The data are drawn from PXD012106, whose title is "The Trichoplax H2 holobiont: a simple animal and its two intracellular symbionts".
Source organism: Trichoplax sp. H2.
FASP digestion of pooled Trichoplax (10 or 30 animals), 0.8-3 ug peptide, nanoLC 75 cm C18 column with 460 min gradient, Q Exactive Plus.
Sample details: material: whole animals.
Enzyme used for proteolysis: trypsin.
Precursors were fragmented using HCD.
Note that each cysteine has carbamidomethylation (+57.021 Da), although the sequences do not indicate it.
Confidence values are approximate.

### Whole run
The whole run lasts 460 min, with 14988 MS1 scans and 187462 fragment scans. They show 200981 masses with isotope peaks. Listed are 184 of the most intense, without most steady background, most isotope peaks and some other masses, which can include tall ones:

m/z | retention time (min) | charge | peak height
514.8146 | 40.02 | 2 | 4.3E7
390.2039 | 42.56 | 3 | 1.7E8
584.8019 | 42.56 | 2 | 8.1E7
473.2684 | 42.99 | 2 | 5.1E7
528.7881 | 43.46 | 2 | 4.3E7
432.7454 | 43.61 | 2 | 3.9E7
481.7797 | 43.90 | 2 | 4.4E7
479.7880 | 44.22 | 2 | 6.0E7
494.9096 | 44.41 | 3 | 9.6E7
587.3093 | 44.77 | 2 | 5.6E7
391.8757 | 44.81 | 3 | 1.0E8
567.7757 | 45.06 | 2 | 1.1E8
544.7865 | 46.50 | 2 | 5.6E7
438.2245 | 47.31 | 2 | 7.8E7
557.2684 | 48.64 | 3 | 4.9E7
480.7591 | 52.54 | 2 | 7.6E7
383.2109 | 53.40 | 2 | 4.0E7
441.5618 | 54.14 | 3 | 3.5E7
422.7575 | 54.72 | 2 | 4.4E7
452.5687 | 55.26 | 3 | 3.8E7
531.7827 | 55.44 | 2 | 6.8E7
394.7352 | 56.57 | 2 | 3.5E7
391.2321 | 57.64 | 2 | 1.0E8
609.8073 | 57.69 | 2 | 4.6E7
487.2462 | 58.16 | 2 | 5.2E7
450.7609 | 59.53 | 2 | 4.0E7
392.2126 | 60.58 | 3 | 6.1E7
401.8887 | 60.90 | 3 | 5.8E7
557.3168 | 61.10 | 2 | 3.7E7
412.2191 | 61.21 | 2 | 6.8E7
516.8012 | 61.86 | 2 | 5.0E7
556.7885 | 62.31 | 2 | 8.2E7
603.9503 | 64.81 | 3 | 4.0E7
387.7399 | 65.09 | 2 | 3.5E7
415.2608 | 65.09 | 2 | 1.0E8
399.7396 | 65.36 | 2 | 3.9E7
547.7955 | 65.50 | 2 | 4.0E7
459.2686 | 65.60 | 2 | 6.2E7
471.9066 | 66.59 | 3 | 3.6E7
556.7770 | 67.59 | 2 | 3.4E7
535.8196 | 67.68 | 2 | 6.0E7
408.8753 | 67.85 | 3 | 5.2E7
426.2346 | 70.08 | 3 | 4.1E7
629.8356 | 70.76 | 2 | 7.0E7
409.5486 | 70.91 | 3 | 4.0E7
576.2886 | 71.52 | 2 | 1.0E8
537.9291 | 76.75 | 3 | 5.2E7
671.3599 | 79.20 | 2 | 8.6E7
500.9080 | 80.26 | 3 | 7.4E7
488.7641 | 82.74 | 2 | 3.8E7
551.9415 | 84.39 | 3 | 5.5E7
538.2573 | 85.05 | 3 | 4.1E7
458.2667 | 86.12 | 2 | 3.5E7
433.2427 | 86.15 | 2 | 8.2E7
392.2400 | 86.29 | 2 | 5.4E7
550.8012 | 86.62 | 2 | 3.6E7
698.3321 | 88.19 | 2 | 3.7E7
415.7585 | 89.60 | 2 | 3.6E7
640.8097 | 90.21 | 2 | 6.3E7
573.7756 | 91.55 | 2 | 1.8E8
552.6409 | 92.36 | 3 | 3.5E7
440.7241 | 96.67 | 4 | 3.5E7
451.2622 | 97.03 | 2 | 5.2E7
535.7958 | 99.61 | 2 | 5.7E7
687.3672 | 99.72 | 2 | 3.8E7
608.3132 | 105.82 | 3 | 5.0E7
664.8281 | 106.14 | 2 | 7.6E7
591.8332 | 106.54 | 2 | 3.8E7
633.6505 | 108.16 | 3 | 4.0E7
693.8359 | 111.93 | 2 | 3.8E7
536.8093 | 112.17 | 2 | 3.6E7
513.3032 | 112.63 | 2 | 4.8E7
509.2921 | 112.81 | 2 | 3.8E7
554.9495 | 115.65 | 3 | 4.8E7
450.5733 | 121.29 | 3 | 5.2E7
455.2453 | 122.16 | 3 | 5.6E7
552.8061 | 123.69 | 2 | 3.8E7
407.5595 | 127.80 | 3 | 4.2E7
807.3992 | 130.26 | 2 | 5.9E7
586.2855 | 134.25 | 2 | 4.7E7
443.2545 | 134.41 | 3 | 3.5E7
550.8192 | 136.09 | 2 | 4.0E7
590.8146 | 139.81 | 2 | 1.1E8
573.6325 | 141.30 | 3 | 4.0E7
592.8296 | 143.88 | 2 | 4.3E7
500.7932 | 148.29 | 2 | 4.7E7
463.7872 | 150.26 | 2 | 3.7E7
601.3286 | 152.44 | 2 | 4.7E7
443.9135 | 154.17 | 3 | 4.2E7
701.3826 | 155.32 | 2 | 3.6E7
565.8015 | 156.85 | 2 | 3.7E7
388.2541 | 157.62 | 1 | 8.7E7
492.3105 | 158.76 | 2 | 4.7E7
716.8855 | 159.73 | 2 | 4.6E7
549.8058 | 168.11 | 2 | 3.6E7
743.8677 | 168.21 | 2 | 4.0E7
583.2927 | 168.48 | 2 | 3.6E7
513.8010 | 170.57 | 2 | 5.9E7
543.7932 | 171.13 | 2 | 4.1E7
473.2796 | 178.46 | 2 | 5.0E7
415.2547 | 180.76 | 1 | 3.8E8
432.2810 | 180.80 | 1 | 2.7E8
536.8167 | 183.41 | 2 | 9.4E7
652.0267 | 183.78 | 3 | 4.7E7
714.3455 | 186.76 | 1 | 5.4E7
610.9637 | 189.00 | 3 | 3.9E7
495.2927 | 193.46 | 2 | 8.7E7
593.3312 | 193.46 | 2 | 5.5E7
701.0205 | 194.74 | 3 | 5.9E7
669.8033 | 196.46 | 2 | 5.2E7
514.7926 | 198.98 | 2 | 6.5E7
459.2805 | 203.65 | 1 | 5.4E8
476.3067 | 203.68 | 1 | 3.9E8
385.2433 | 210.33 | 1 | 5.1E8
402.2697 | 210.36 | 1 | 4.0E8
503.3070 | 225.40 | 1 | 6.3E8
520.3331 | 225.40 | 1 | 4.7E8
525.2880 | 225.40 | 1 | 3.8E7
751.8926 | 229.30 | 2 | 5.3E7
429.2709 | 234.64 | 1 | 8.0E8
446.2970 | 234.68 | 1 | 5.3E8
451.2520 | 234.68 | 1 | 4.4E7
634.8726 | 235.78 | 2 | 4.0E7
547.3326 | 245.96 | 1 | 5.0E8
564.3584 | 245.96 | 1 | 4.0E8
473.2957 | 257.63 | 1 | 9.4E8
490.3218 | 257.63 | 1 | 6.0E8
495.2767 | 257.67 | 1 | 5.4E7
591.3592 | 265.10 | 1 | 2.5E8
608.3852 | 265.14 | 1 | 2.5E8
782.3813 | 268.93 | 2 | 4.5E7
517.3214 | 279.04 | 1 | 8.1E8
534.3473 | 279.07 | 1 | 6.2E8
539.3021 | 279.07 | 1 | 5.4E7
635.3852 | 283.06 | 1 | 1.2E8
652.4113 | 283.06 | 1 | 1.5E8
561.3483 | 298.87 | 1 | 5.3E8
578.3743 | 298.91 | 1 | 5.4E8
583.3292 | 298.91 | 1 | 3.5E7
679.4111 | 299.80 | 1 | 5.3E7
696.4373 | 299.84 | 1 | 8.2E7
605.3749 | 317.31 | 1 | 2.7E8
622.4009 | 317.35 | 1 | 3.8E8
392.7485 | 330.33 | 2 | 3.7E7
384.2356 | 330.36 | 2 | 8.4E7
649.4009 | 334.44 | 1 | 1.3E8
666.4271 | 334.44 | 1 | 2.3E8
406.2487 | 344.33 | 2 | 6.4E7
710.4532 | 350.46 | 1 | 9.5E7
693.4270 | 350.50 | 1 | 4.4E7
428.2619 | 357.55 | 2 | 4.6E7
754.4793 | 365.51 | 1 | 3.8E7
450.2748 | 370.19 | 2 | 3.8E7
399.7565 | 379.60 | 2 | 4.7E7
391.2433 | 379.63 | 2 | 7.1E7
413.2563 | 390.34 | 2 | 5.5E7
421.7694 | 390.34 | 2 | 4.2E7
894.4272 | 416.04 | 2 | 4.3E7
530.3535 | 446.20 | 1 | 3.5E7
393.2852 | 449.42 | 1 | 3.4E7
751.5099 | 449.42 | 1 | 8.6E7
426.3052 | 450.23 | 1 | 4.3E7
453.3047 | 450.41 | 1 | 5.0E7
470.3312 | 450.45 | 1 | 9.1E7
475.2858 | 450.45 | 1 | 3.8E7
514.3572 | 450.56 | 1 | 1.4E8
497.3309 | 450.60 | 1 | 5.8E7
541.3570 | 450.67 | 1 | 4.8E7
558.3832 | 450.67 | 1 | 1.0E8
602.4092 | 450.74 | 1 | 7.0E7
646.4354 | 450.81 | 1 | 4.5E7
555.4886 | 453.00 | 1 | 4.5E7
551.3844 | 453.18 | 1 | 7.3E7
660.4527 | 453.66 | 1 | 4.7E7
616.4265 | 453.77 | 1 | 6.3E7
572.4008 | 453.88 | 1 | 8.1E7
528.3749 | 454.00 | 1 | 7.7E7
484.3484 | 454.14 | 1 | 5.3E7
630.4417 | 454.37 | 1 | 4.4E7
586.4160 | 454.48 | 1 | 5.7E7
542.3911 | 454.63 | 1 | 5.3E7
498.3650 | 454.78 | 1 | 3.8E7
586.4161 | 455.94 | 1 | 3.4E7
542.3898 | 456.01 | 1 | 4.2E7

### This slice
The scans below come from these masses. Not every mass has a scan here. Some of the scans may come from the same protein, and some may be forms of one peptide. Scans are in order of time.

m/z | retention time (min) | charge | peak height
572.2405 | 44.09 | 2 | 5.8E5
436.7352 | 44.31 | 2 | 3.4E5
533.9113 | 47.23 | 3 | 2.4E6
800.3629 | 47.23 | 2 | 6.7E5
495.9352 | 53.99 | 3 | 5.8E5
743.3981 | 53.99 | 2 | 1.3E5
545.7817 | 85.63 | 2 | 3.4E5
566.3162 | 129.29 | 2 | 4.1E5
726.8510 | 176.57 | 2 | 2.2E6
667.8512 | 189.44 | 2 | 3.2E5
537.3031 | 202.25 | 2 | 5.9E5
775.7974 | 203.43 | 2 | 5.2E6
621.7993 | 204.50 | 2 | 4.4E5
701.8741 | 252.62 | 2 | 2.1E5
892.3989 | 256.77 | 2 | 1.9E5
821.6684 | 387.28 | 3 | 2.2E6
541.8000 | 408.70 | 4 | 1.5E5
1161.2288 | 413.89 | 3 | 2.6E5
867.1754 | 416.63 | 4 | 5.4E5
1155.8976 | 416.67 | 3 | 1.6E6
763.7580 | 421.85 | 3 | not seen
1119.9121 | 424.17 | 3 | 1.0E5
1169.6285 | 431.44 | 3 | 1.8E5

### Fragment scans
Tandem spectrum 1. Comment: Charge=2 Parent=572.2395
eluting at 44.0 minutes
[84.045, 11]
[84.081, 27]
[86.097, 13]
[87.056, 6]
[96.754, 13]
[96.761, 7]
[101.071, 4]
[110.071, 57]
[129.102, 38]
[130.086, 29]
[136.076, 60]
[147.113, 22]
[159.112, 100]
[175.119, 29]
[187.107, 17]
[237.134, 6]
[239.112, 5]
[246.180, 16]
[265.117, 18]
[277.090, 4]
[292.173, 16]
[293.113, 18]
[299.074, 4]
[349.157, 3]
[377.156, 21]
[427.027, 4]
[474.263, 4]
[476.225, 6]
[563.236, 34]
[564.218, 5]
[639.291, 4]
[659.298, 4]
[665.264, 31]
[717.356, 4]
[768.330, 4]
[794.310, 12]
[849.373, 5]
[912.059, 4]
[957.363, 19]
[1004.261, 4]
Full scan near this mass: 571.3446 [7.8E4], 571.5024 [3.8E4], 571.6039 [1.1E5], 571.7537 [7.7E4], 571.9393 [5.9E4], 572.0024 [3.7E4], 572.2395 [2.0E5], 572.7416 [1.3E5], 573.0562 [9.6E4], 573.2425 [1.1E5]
Ions assigned: 175.119: y1 +R, 564.218: y4 +CND, 665.264: y5 +T, 794.310: y6 +E, 957.363: y7 +Y, 187.107: b2 +SV, 159.112: a2, 563.236: prec-H2O²⁺, 265.117: int YE-CO, 293.113: int YE, 84.045: imm(E-H2O), 87.056: imm(N), 136.076: imm(Y)
Rank 1: SVYETCNDR (99%)
Protein: Ubiquinol-cytochrome C reductase hinge domain-containing protein (TRIADDRAFT_63457, B3RIF7, Trichoplax adhaerens)

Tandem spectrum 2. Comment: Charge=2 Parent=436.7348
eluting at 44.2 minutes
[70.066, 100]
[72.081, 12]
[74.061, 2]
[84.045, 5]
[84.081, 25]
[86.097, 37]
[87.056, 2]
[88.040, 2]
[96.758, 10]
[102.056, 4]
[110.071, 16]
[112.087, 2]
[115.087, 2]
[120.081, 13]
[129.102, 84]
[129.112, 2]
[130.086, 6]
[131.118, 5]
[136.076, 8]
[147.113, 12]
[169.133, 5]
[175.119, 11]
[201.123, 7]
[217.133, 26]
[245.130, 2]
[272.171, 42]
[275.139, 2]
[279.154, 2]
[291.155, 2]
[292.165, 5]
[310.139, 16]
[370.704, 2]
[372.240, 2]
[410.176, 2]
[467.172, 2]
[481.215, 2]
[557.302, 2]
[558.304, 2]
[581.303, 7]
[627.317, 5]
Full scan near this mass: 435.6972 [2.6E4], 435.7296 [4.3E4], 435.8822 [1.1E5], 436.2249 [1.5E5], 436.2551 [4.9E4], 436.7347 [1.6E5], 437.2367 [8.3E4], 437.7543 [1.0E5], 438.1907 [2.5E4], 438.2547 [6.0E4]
Ions assigned: no ion series assigned
Rank 1: unidentified

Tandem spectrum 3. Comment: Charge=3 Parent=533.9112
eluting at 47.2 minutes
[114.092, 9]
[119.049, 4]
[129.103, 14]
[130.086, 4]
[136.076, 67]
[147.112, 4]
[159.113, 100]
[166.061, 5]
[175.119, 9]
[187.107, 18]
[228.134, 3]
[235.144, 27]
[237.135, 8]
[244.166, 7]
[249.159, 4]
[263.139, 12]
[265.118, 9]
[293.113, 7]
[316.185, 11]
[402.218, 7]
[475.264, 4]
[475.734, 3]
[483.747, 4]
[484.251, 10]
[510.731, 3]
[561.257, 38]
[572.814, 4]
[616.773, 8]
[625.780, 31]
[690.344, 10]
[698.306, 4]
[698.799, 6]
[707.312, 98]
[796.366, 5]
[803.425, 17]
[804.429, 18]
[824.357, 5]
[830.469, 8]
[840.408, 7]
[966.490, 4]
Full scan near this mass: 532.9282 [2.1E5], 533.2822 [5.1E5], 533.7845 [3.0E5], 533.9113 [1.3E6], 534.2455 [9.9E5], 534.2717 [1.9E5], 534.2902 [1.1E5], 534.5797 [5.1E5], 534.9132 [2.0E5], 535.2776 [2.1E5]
Ions assigned: 175.119: y1 +R, 475.264: y4 +VNS, 316.185: y5²⁺ +R, 510.731: y8²⁺ +CND, 561.257: y9²⁺ +T, 625.780: y10²⁺ +E, 707.312: y11²⁺ +Y, 187.107: b2 +SV, 616.773: y10-H2O²⁺, 698.306: y11-H2O²⁺, 698.799: y11-NH3²⁺, 159.113: a2, 235.144: int VY-CO, 263.139: int VY, 265.118: int YE-CO, 293.113: int YE, 136.076: imm(Y)
Rank 1: SVYETCNDRVNSR (99%)
Protein: Ubiquinol-cytochrome C reductase hinge domain-containing protein (TRIADDRAFT_63457, B3RIF7, Trichoplax adhaerens)

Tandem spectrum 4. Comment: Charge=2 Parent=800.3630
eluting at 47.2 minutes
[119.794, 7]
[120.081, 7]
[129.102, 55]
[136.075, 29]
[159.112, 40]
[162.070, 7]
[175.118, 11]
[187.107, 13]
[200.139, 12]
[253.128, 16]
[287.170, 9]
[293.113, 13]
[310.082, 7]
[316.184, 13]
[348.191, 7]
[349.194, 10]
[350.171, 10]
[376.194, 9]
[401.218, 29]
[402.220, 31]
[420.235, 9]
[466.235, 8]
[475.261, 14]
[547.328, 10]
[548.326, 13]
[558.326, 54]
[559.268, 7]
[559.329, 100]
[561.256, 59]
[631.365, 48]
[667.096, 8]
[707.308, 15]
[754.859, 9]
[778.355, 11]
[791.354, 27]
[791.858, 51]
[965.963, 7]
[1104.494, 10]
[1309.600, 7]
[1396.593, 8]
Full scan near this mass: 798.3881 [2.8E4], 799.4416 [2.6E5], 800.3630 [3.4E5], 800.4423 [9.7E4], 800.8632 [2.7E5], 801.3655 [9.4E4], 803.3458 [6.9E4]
Same neutral mass as scan 3, at another charge and at about the same time. Recurring here: that scan's b2, y1, y4, y9²⁺ and y11²⁺.
Ions assigned: 175.118: y1 +R, 376.194: y3 +NS, 475.261: y4 +V, 631.365: y5 +R, 561.256: y9²⁺, 707.308: y11²⁺ +YE, 187.107: b2 +SV, 350.171: b3 +Y, 1104.494: y9-NH3, 1396.593: y11-NH3, 159.112: a2, 791.354: prec-H2O²⁺, 791.858: prec-NH3²⁺, 293.113: int YE, 136.075: imm(Y)
Rank 1: SVYETCNDRVNSR (99%)
Protein: Ubiquinol-cytochrome C reductase hinge domain-containing protein (TRIADDRAFT_63457, B3RIF7, Trichoplax adhaerens)

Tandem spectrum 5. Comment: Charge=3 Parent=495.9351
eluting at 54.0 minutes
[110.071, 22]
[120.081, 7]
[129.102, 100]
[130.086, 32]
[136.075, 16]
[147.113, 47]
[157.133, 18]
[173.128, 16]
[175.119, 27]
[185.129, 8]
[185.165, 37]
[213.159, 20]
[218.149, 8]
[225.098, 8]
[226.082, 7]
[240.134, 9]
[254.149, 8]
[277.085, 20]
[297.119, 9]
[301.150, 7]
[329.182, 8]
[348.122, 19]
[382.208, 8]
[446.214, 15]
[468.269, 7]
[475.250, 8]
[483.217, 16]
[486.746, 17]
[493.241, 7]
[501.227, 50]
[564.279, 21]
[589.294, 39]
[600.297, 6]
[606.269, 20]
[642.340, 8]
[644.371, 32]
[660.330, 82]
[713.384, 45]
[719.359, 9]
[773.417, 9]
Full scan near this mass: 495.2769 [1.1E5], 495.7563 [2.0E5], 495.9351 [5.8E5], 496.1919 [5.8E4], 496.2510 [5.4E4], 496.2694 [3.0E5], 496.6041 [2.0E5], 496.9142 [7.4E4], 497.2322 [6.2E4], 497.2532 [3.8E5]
Ions assigned: 147.113: y1 +K, 218.149: y2 +A, 475.250: y4 +EQ, 589.294: y5 +N, 660.330: y6 +A, 773.417: y7 +I, 213.159: b2 +IV, 642.340: b6, 713.384: b7 +A, 129.102: y1-H2O, 130.086: y1-NH3, 329.182: y3-NH3, 185.165: a2, 157.133: int AI-CO, 185.129: int AI, 301.150: int KGD
Rank 1: IVKGDEAIANEQAK (99%)
Protein: Dynein axonemal heavy chain 7 (TRIADDRAFT_60424, B3S865, Trichoplax adhaerens)

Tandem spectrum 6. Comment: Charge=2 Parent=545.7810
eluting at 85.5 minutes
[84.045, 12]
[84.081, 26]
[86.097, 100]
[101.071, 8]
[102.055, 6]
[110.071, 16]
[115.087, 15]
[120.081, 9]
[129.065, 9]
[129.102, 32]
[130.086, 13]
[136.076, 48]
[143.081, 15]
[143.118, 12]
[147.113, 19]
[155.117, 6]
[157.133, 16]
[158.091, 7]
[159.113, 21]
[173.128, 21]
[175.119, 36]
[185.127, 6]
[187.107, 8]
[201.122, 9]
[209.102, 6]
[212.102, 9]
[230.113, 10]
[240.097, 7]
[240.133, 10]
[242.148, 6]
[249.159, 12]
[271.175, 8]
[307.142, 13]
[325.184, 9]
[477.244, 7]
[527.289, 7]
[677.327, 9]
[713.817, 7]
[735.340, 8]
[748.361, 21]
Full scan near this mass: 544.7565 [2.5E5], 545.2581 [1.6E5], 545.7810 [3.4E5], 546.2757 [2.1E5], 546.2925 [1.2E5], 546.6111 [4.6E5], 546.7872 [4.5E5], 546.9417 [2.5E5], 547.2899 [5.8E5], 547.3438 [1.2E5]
Ions assigned: 147.113: y1 +K, 307.142: y2 +C, 477.244: y4 +GL, 677.327: y6 +AE, 748.361: y7 +A, 143.081: b2 +AA, 230.113: b3 +S, 129.102: y1-H2O, 130.086: y1-NH3, 212.102: b3-H2O, 325.184: b4-H2O, 115.087: a2, 84.045: imm(E-H2O), 84.081: imm(K-NH3), 86.097: imm(L/I), 102.055: imm(E)
Rank 1: AASIAAEGLCK (99%)
Protein: Dynein axonemal heavy chain 7 (TRIADDRAFT_60424, B3S865, Trichoplax adhaerens)

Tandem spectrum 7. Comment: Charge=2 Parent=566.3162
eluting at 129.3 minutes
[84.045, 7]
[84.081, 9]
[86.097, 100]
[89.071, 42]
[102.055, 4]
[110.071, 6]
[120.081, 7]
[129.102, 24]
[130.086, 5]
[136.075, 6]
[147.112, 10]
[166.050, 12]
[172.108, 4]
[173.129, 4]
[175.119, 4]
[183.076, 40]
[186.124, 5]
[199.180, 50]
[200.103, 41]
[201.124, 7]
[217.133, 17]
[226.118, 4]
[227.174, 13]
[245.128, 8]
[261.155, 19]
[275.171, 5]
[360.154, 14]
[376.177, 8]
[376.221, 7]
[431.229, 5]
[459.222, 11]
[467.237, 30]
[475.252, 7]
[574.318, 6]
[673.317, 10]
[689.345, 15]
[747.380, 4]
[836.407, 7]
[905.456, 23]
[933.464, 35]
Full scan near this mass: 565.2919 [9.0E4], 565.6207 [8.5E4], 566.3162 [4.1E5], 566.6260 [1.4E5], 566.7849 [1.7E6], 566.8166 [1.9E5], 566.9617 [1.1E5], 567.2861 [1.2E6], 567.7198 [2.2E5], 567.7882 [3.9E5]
Ions assigned: 147.112: y1 +K, 275.171: y3 +AG, 376.221: y4 +T, 747.380: y7 +EEI, 905.456: y9 +SA, 227.174: b2 +IL, 129.102: y1-H2O, 130.086: y1-NH3, 186.124: y2-H2O, 199.180: a2, 84.045: imm(E-H2O), 84.081: imm(K-NH3), 86.097: imm(L/I), 102.055: imm(E)
Rank 1: ILSAEEITAGK (99%)
Protein: poly(A)-specific ribonuclease (TRIADDRAFT_30062, B3S637, Trichoplax adhaerens)
Probable co-eluting peptide: AQPFDVVDNK (2+, m/z 566.79): 200.103: b2, 261.155: y2, 475.252: y4, 574.318: y5, 689.345: y6, 836.407: y7, 933.464: y8

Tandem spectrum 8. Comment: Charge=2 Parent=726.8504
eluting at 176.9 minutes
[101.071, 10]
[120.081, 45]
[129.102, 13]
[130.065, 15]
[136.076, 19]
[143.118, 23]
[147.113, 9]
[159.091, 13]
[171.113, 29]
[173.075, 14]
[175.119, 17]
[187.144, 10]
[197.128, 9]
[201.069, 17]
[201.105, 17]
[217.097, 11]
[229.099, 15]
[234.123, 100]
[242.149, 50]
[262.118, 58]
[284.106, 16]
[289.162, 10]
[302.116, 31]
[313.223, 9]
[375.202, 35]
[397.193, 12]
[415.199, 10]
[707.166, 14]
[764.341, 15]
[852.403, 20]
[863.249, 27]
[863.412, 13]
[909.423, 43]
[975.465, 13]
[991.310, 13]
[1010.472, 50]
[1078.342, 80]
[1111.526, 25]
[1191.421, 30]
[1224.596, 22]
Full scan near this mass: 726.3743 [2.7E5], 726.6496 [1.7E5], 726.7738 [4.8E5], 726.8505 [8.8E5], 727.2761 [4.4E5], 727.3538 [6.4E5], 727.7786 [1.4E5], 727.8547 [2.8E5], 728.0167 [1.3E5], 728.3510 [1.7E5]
Ions assigned: no ion series assigned
Rank 1: no peptide assigned
Part of the spectrum fits: GLAVTFVSSQEDAK (2+, m/z 726.38): 147.113: y1, 171.113: b2, 242.149: b3, 764.341: y7, 863.412: y8, 1010.472: y9, 1111.526: y10

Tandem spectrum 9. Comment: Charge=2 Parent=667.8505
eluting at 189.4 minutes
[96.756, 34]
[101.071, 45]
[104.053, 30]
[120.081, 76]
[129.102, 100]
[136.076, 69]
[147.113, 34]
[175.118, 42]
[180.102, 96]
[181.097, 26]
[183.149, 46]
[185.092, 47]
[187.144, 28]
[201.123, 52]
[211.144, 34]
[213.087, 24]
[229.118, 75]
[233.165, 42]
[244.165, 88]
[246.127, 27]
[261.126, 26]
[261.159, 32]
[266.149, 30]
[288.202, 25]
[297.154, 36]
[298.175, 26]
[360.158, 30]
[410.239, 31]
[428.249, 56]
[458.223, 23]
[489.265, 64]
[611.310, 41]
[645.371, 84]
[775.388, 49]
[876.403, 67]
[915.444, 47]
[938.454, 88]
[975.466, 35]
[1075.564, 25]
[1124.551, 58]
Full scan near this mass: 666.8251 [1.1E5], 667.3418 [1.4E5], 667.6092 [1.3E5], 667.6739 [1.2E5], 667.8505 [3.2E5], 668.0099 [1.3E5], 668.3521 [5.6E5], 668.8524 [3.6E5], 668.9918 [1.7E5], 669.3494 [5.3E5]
Ions assigned: 175.118: y1 +R, 288.202: y2 +L, 775.388: y7, 938.454: y8 +Y, 1124.551: y10 +SV, 611.310: y11²⁺ +P, 211.144: b2 +LP, 298.175: b3 +S, 183.149: a2, 136.076: imm(Y)
Rank 1: LPSVYDTEAALR (99%)
Protein: Dynein axonemal heavy chain 7 (TRIADDRAFT_60424, B3S865, Trichoplax adhaerens)

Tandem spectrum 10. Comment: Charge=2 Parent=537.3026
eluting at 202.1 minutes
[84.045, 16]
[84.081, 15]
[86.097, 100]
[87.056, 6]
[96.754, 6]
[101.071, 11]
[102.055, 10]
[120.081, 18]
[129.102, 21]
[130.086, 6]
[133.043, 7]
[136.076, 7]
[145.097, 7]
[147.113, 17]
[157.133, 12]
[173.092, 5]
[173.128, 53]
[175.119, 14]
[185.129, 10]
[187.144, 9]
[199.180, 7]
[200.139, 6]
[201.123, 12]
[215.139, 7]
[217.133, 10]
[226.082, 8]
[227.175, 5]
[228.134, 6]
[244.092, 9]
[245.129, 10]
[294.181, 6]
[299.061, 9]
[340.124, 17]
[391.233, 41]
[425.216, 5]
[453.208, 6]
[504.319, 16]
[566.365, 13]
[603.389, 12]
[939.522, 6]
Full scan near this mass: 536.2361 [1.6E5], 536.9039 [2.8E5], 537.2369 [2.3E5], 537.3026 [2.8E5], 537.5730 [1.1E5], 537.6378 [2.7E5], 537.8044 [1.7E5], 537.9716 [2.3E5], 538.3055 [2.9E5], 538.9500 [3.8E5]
Ions assigned: 147.113: y1 +K, 294.181: y2 +F, 391.233: y3 +P, 504.319: y4 +L, 603.389: y5 +V, 244.092: b2 +EN, 129.102: y1-H2O, 130.086: y1-NH3, 226.082: b2-H2O, 340.124: b3-H2O, 453.208: b4-H2O, 102.055: a1, 200.139: int NL-CO, 217.133: int PF-CO, 228.134: int NL, 245.129: int PF, 84.045: imm(E-H2O), 84.081: imm(K-NH3), 86.097: imm(L/I), 87.056: imm(N), 120.081: imm(F)
Rank 1: ENNLVLPFK (99%)
Protein: poly(A)-specific ribonuclease (TRIADDRAFT_30062, B3S637, Trichoplax adhaerens)

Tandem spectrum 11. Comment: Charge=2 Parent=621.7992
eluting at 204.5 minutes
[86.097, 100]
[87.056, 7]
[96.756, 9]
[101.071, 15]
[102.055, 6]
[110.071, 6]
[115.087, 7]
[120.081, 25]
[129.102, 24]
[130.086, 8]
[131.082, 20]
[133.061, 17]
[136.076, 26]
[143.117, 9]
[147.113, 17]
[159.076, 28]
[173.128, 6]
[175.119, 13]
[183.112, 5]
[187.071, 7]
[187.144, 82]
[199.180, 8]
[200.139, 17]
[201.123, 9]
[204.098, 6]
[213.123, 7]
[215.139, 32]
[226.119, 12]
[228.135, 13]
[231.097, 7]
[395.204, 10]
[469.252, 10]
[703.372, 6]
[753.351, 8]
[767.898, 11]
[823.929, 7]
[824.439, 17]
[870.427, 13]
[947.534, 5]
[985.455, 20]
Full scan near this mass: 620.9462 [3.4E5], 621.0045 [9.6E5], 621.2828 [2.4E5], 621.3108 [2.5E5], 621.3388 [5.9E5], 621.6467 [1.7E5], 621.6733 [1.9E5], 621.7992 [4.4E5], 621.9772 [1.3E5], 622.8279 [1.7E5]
Ions assigned: 175.119: y1 +R, 469.252: y3 +FF, 870.427: y7, 985.455: y8 +D, 159.076: b2 +SA, 131.082: a2, 86.097: imm(L/I), 120.081: imm(F)
Rank 1: SAVDGCAIFFR (99%)
Protein: poly(A)-specific ribonuclease (TRIADDRAFT_30062, B3S637, Trichoplax adhaerens)

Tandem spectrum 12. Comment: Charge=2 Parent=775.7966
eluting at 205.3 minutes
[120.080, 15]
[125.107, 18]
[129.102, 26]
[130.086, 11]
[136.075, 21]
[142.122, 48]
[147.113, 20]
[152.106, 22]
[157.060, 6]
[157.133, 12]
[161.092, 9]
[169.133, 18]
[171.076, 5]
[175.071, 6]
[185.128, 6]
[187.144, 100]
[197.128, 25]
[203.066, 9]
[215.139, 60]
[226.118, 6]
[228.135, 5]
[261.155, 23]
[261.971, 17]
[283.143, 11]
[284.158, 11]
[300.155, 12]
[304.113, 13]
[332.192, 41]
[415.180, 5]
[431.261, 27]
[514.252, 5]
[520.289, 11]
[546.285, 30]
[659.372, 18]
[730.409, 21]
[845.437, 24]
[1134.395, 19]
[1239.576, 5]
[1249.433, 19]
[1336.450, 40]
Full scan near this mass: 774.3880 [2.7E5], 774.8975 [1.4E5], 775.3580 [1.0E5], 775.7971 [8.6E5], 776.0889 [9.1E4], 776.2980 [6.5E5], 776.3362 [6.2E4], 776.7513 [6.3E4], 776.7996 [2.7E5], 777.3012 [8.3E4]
Ions assigned: no ion series assigned
Rank 1: no confident match

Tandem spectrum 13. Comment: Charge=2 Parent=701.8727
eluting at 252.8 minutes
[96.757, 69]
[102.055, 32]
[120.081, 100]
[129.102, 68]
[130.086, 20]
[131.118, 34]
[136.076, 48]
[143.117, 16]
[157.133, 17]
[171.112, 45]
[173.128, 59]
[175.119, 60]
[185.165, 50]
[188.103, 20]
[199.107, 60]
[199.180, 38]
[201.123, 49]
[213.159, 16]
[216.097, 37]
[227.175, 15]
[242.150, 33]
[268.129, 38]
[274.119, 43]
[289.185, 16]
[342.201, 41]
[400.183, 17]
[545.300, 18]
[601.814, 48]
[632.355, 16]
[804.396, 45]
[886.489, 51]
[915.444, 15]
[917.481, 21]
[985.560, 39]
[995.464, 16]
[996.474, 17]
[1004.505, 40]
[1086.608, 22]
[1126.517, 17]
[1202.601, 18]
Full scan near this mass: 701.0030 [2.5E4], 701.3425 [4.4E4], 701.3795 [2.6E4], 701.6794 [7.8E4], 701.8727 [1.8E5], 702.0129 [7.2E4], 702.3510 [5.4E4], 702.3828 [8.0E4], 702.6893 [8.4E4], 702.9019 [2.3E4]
Ions assigned: 175.119: y1 +R, 632.355: y5, 804.396: y7 +GD, 917.481: y8 +I, 1004.505: y9 +S, 1202.601: y11 +PT, 601.814: y11²⁺, 201.123: b2 +SL, 173.128: a2
Rank 1: SLPTSIGDMVNLR (99%)
Protein: poly(A)-specific ribonuclease (TRIADDRAFT_30062, B3S637, Trichoplax adhaerens)

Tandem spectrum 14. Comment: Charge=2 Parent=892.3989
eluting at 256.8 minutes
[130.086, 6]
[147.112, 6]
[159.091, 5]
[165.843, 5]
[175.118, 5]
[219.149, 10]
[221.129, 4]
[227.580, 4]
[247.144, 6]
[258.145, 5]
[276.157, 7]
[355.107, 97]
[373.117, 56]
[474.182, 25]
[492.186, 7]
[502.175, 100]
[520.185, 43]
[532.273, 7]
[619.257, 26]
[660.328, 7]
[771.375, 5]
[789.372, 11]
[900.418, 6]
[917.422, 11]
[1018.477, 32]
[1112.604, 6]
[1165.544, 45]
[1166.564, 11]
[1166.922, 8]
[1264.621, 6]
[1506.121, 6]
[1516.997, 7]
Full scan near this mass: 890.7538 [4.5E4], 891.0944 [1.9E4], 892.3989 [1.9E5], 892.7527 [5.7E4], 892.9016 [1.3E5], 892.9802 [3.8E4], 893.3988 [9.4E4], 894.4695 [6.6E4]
Ions assigned: no ion series assigned
Rank 1: unidentified

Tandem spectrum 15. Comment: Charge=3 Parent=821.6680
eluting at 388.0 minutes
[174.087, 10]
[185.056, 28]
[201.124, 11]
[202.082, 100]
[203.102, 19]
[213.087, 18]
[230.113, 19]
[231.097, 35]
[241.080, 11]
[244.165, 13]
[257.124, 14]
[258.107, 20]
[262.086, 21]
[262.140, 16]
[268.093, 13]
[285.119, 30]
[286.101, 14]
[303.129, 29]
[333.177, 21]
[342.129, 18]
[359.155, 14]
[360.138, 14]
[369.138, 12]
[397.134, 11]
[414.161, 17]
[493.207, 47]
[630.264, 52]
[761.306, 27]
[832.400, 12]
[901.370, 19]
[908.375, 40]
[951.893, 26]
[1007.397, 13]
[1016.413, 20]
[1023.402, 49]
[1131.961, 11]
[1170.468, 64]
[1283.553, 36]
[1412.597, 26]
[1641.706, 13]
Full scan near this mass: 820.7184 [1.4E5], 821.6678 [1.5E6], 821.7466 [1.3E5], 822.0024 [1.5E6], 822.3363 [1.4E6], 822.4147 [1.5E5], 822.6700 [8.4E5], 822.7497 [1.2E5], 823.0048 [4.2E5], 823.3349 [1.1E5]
Ions assigned: 262.140: y2 +DK, 333.177: y3 +A, 493.207: y4 +C, 630.264: y5 +H, 761.306: y6 +M, 908.375: y7 +F, 1023.402: y8 +D, 1170.468: y9 +F, 1283.553: y10 +L, 1412.597: y11 +E, 1641.706: y13 +TQ, 901.370: y14²⁺ +C, 951.893: y15²⁺ +T, 1016.413: y16²⁺ +E, 202.082: b2 +SN, 303.129: b3 +T, 185.056: b2-NH3, 285.119: b3-H2O, 286.101: b3-NH3, 414.161: b4-H2O, 174.087: a2, 203.102: int TE-CO, 213.087: int TE-H2O, 230.113: int TQ, 231.097: int TE, 258.107: int QE, 262.086: int TC, 342.129: int TEE-H2O, 359.155: int TQE, 360.138: int TEE
Rank 1: SNTEETCTQELFDFMHCADK (99%)
Protein: Ubiquinol-cytochrome C reductase hinge domain-containing protein (TRIADDRAFT_63457, B3RIF7, Trichoplax adhaerens)

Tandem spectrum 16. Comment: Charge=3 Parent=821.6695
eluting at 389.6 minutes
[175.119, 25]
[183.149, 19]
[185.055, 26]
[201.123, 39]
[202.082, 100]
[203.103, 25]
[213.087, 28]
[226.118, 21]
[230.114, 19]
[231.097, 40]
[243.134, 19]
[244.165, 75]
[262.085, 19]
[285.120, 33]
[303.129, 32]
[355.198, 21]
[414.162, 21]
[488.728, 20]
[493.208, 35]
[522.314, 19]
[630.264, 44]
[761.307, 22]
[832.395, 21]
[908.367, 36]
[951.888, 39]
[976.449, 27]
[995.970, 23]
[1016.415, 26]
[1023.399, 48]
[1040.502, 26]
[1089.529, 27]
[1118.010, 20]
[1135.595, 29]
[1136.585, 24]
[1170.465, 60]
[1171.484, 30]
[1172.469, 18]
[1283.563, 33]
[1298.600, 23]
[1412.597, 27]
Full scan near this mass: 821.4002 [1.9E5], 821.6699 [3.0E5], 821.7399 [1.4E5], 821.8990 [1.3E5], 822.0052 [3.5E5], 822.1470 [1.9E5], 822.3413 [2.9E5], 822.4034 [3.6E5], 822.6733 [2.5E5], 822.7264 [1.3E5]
Same precursor as scan 15, but 2 min later. Shared peaks include scan 15's y6, y7, y8, y9, y10, y11, y15²⁺ and y16²⁺.
Ions assigned: 493.208: y4, 630.264: y5 +H, 761.307: y6 +M, 908.367: y7 +F, 1023.399: y8 +D, 1170.465: y9 +F, 1283.563: y10 +L, 1412.597: y11 +E, 951.888: y15²⁺, 1016.415: y16²⁺ +E, 202.082: b2 +SN, 303.129: b3 +T, 185.055: b2-NH3, 285.120: b3-H2O, 414.162: b4-H2O, 203.103: int TE-CO, 213.087: int TE-H2O, 230.114: int TQ, 231.097: int TE, 243.134: int EL, 262.085: int TC
Rank 1: SNTEETCTQELFDFMHCADK (99%)
Protein: Ubiquinol-cytochrome C reductase hinge domain-containing protein (TRIADDRAFT_63457, B3RIF7, Trichoplax adhaerens)

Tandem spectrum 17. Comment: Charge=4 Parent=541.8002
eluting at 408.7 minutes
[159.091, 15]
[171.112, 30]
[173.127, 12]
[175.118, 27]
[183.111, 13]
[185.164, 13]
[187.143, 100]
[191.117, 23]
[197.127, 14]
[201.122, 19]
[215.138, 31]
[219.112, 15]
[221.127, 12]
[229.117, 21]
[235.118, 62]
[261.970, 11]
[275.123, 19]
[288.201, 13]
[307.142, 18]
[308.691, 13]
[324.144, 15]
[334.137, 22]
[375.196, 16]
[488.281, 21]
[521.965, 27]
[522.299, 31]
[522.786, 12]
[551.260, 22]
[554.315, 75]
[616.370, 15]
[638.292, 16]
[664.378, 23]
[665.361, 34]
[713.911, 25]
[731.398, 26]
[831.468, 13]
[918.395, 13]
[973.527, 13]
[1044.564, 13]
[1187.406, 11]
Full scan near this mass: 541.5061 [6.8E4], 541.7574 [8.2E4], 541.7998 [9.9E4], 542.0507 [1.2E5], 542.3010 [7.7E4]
Ions assigned: 175.118: y1 +R, 375.196: y3 +AE, 488.281: y4 +L, 616.370: y5 +K, 308.691: y5²⁺, 731.398: y6 +D, 973.527: y8 +EI, 1044.564: y9 +A, 522.786: y9²⁺, 664.378: y12²⁺ +LAV, 713.911: y13²⁺ +V, 521.965: y14³⁺ +H, 554.315: y15³⁺ +P, 665.361: y18³⁺ +FAD, 171.112: b2 +AV, 334.137: int FAD, 522.299: y14³⁺+i
Rank 1: AVFADPHVLAVAEIDKLAER (99%)
Protein: Dynein axonemal heavy chain 7 (TRIADDRAFT_60424, B3S865, Trichoplax adhaerens)

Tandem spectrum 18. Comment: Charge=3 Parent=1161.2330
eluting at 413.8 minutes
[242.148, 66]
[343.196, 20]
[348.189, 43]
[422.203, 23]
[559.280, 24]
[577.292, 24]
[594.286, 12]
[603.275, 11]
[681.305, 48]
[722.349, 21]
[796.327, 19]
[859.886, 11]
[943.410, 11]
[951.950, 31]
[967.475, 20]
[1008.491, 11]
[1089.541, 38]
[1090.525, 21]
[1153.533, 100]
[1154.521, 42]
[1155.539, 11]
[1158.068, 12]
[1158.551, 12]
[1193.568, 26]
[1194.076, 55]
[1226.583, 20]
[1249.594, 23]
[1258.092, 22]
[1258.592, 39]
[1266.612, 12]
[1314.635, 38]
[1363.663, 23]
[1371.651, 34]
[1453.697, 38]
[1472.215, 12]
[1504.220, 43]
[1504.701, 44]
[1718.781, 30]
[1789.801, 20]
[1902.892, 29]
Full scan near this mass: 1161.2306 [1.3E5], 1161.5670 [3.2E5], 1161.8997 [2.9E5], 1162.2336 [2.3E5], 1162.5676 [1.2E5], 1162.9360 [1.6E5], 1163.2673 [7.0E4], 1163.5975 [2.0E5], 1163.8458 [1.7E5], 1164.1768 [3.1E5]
Ions assigned: 422.203: y3 +M[Oxidation]QK, 681.305: y5 +QM, 796.327: y6 +D, 1153.533: y9 +PLF, 1266.612: y10 +L, 1718.781: y14, 859.886: y14²⁺, 1789.801: y15 +A, 1902.892: y16 +L, 951.950: y16²⁺, 1008.491: y17²⁺ +I, 1193.568: y21²⁺, 1258.092: y22²⁺ +E, 1314.635: y23²⁺ +L, 1371.651: y24²⁺ +N, 348.189: b3 +SFL, 577.292: b5 +QT, 967.475: b8 +YNL, 1249.594: y10-NH3, 559.280: b5-H2O, 722.349: b6-H2O, 1155.539: prec-NH3³⁺, 242.148: int LQ, 343.196: int LQT, 1194.076: y21²⁺+i, 1258.592: y22²⁺+i
Rank 1: SFLQTYNLEANNAILAGEEHLPLFDQMM[Oxidation]QK (70%)

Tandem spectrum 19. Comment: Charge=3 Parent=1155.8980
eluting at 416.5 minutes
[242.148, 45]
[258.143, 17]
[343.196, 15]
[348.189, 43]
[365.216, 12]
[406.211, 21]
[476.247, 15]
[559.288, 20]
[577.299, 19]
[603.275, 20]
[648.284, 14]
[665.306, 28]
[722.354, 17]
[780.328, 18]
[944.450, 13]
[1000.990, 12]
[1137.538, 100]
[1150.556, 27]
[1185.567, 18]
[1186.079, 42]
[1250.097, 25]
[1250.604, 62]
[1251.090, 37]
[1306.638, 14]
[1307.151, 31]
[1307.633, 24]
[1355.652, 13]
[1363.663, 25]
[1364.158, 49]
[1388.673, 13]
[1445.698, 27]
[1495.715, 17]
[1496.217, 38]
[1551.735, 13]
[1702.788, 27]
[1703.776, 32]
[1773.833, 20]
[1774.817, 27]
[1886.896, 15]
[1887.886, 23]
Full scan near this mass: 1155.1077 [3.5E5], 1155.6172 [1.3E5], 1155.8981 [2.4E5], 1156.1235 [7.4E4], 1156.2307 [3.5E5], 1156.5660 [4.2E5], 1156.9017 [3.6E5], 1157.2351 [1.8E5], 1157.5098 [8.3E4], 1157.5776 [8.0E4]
Ions assigned: 406.211: y3 +MQK, 665.306: y5 +QM, 780.328: y6 +D, 1137.538: y9 +PLF, 1250.604: y10 +L, 1702.788: y14, 1773.833: y15 +A, 1886.896: y16 +L, 1185.567: y21²⁺, 1250.097: y22²⁺ +E, 1306.638: y23²⁺ +L, 1363.663: y24²⁺ +N, 1495.715: y26²⁺ +TY, 348.189: b3 +SFL, 476.247: b4 +Q, 577.299: b5 +T, 258.143: y2-NH3, 648.284: y5-NH3, 559.288: b5-H2O, 722.354: b6-H2O, 242.148: int LQ, 343.196: int LQT, 1307.151: y23²⁺+i, 1364.158: y24²⁺+i, 1496.217: y26²⁺+i, 1887.886: y16+i
Rank 1: SFLQTYNLEANNAILAGEEHLPLFDQMMQK (75%)

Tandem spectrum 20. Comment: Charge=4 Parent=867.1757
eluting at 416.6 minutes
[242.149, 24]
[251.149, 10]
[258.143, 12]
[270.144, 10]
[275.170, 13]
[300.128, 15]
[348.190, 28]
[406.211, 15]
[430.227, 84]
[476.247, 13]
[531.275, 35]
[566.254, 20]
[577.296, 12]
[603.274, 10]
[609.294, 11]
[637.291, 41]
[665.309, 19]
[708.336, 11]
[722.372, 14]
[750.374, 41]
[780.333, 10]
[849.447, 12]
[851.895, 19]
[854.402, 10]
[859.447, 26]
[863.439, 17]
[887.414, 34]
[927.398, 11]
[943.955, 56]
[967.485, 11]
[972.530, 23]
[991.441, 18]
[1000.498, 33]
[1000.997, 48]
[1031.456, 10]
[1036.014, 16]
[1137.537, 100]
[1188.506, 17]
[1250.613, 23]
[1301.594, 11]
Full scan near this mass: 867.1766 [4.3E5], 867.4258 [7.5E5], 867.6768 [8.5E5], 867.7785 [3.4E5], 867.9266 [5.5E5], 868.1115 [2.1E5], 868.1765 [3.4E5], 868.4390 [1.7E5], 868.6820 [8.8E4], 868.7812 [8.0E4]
Ions assigned: 275.170: y2 +QK, 406.211: y3 +M, 665.309: y5 +QM, 780.333: y6 +D, 927.398: y7 +F, 1137.537: y9 +PL, 1250.613: y10 +L, 851.895: y14²⁺, 887.414: y15²⁺ +A, 943.955: y16²⁺ +L, 1000.498: y17²⁺ +I, 1036.014: y18²⁺ +A, 348.190: b3 +SFL, 476.247: b4 +Q, 577.296: b5 +T, 854.402: b7 +YN, 967.485: b8 +L, 258.143: y2-NH3, 242.149: int LQ, 251.149: int HL, 300.128: int ANN, 1000.997: y17²⁺+i
Rank 1: SFLQTYNLEANNAILAGEEHLPLFDQMMQK (75%)

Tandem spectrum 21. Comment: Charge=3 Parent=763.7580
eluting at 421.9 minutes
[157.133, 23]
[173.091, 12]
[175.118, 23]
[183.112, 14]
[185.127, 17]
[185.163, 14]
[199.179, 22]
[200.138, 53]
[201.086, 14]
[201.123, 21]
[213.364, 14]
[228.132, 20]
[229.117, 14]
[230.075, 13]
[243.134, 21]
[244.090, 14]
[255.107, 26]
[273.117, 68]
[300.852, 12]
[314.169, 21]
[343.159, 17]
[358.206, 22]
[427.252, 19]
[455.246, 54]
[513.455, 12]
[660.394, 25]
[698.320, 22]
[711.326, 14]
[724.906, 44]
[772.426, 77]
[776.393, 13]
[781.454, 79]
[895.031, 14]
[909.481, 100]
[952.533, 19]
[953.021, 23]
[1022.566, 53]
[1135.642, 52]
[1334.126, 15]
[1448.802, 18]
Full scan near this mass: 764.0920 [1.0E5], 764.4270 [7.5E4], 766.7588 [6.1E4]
Ions assigned: 175.118: y1 +R, 358.206: y6²⁺, 772.426: y7 +G, 909.481: y8 +H, 455.246: y8²⁺, 1022.566: y9 +I, 1135.642: y10 +L, 660.394: y12²⁺ +AI, 1448.802: y13 +E, 724.906: y13²⁺, 781.454: y14²⁺ +I, 952.533: y17²⁺ +DNL, 273.117: b3 +GTN, 255.107: b3-H2O, 711.326: b7-NH3, 157.133: int AI-CO, 173.091: int EA-CO, 185.127: int AI, 200.138: int NL-CO, 201.086: int EA, 201.123: int LD-CO, 228.132: int NL, 229.117: int LD, 230.075: int DN, 243.134: int IE, 314.169: int IEA, 343.159: int NLD, 427.252: int LIEA
Rank 1: GTNLDNLIEAILIHGEIANLR (99%)
Protein: Translation initiation factor IF-2, mitochondrial (TRIADDRAFT_20009, B3RJY1, Trichoplax adhaerens)

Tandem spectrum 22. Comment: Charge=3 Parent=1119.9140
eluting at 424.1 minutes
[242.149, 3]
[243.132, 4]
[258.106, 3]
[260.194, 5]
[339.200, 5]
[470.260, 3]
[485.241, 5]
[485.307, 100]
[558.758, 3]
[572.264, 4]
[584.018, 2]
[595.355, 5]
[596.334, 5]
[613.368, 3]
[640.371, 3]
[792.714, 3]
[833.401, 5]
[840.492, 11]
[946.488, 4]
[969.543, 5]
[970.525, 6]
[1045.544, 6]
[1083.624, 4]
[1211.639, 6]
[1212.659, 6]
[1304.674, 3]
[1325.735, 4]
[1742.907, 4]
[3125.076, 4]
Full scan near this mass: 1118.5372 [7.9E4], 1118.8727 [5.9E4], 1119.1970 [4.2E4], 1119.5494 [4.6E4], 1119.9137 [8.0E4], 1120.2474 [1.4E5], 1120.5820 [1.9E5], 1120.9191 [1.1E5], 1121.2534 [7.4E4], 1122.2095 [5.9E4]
Ions assigned: 260.194: y2 +LK, 485.307: y4 +PQ, 613.368: y5 +Q, 840.492: y7 +NL, 969.543: y8 +E, 833.401: b7, 946.488: b8 +L, 1045.544: b9 +V, 596.334: y5-NH3, 242.149: int QL, 243.132: int EI, 258.106: int EQ, 339.200: int LQP, 470.260: int EQLV
Rank 1: YEIGLEQLVSAADQVSAMQLELENLQPQLK (90%)
Protein: Dynein axonemal heavy chain 7 (TRIADDRAFT_60424, B3S865, Trichoplax adhaerens)

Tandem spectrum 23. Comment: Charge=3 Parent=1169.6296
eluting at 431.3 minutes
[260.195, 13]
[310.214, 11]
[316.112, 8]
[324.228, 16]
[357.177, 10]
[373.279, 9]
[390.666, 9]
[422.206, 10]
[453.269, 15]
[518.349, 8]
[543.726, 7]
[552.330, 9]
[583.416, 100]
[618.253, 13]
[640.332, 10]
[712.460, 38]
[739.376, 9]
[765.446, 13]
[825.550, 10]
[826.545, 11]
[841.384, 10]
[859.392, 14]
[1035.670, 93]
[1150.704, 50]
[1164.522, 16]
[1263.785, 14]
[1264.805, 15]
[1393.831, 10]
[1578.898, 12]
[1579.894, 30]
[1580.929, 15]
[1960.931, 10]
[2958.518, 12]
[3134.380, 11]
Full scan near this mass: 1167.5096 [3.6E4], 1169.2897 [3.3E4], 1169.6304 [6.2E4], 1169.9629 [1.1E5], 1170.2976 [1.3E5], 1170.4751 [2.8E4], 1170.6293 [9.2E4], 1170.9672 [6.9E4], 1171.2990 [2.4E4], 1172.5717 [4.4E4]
Ions assigned: 260.195: y2 +LK, 373.279: y3 +L, 583.416: y5 +PL, 712.460: y6 +E, 825.550: y7 +L, 1035.670: y9 +PI, 518.349: y9²⁺, 1150.704: y10 +D, 1263.785: y11 +L, 1578.898: y14 +GEE, 618.253: b5, 859.392: b7 +IQ, 1164.522: b10 +FGT, 841.384: b7-H2O, 310.214: int PVL, 316.112: int GEE, 324.228: int PIL, 357.177: int LEN, 453.269: int PILE, 826.545: y7+i
Rank 1: TLENCIQFGTPVLLENVGEELDPILEPLLLK (90%)
Protein: Dynein axonemal heavy chain 7 (TRIADDRAFT_60424, B3S865, Trichoplax adhaerens)

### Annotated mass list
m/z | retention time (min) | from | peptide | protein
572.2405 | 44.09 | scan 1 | SVYETCNDR | Ubiquinol-cytochrome C reductase hinge domain-containing protein (B3RIF7)
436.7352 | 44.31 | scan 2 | not assigned | -
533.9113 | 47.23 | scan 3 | SVYETCNDRVNSR | Ubiquinol-cytochrome C reductase hinge domain-containing protein (B3RIF7)
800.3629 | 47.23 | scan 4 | SVYETCNDRVNSR | Ubiquinol-cytochrome C reductase hinge domain-containing protein (B3RIF7)
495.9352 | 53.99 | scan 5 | IVKGDEAIANEQAK | Dynein axonemal heavy chain 7 (B3S865)
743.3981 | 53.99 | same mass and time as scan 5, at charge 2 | IVKGDEAIANEQAK | Dynein axonemal heavy chain 7 (B3S865)
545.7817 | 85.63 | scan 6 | AASIAAEGLCK | Dynein axonemal heavy chain 7 (B3S865)
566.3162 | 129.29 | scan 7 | ILSAEEITAGK | poly(A)-specific ribonuclease (B3S637)
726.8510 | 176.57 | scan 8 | not assigned | -
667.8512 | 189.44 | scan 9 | LPSVYDTEAALR | Dynein axonemal heavy chain 7 (B3S865)
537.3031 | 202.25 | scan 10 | ENNLVLPFK | poly(A)-specific ribonuclease (B3S637)
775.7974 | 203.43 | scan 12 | not assigned | -
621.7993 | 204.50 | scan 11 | SAVDGCAIFFR | poly(A)-specific ribonuclease (B3S637)
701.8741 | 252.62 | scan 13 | SLPTSIGDMVNLR | poly(A)-specific ribonuclease (B3S637)
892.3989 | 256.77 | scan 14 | not assigned | -
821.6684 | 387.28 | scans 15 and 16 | SNTEETCTQELFDFMHCADK | Ubiquinol-cytochrome C reductase hinge domain-containing protein (B3RIF7)
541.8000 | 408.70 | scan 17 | AVFADPHVLAVAEIDKLAER | Dynein axonemal heavy chain 7 (B3S865)
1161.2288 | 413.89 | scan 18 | SFLQTYNLEANNAILAGEEHLPLFDQMM[Oxidation]QK (uncertain) | -
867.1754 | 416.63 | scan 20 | SFLQTYNLEANNAILAGEEHLPLFDQMMQK (uncertain) | -
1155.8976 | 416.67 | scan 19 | SFLQTYNLEANNAILAGEEHLPLFDQMMQK (uncertain) | -
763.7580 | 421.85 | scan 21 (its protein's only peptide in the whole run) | GTNLDNLIEAILIHGEIANLR | Translation initiation factor IF-2, mitochondrial (B3RJY1) (rests on one peptide)
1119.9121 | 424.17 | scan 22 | YEIGLEQLVSAADQVSAMQLELENLQPQLK | Dynein axonemal heavy chain 7 (B3S865)
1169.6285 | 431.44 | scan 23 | TLENCIQFGTPVLLENVGEELDPILEPLLLK | Dynein axonemal heavy chain 7 (B3S865)

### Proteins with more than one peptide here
- Scans 1, 3, 4, 15 and 16: 3 peptides of Ubiquinol-cytochrome C reductase hinge domain-containing protein (TRIADDRAFT_63457, B3RIF7, Trichoplax adhaerens). These scans cover residues 73-105 of its 116 residues.
- Scans 5, 6, 9, 17, 22 and 23: 6 peptides of Dynein axonemal heavy chain 7 (TRIADDRAFT_60424, B3S865, Trichoplax adhaerens). These scans cover residues 1020-1039, 2584-2613, 2639-2652, 2781-2791, 3019-3049 and 3756-3767 of its 4020 residues.
- Scans 7, 10, 11 and 13: 4 peptides of poly(A)-specific ribonuclease (TRIADDRAFT_30062, B3S637, Trichoplax adhaerens). These scans cover residues 26-36, 97-109, 287-297 and 452-460 of its 538 residues.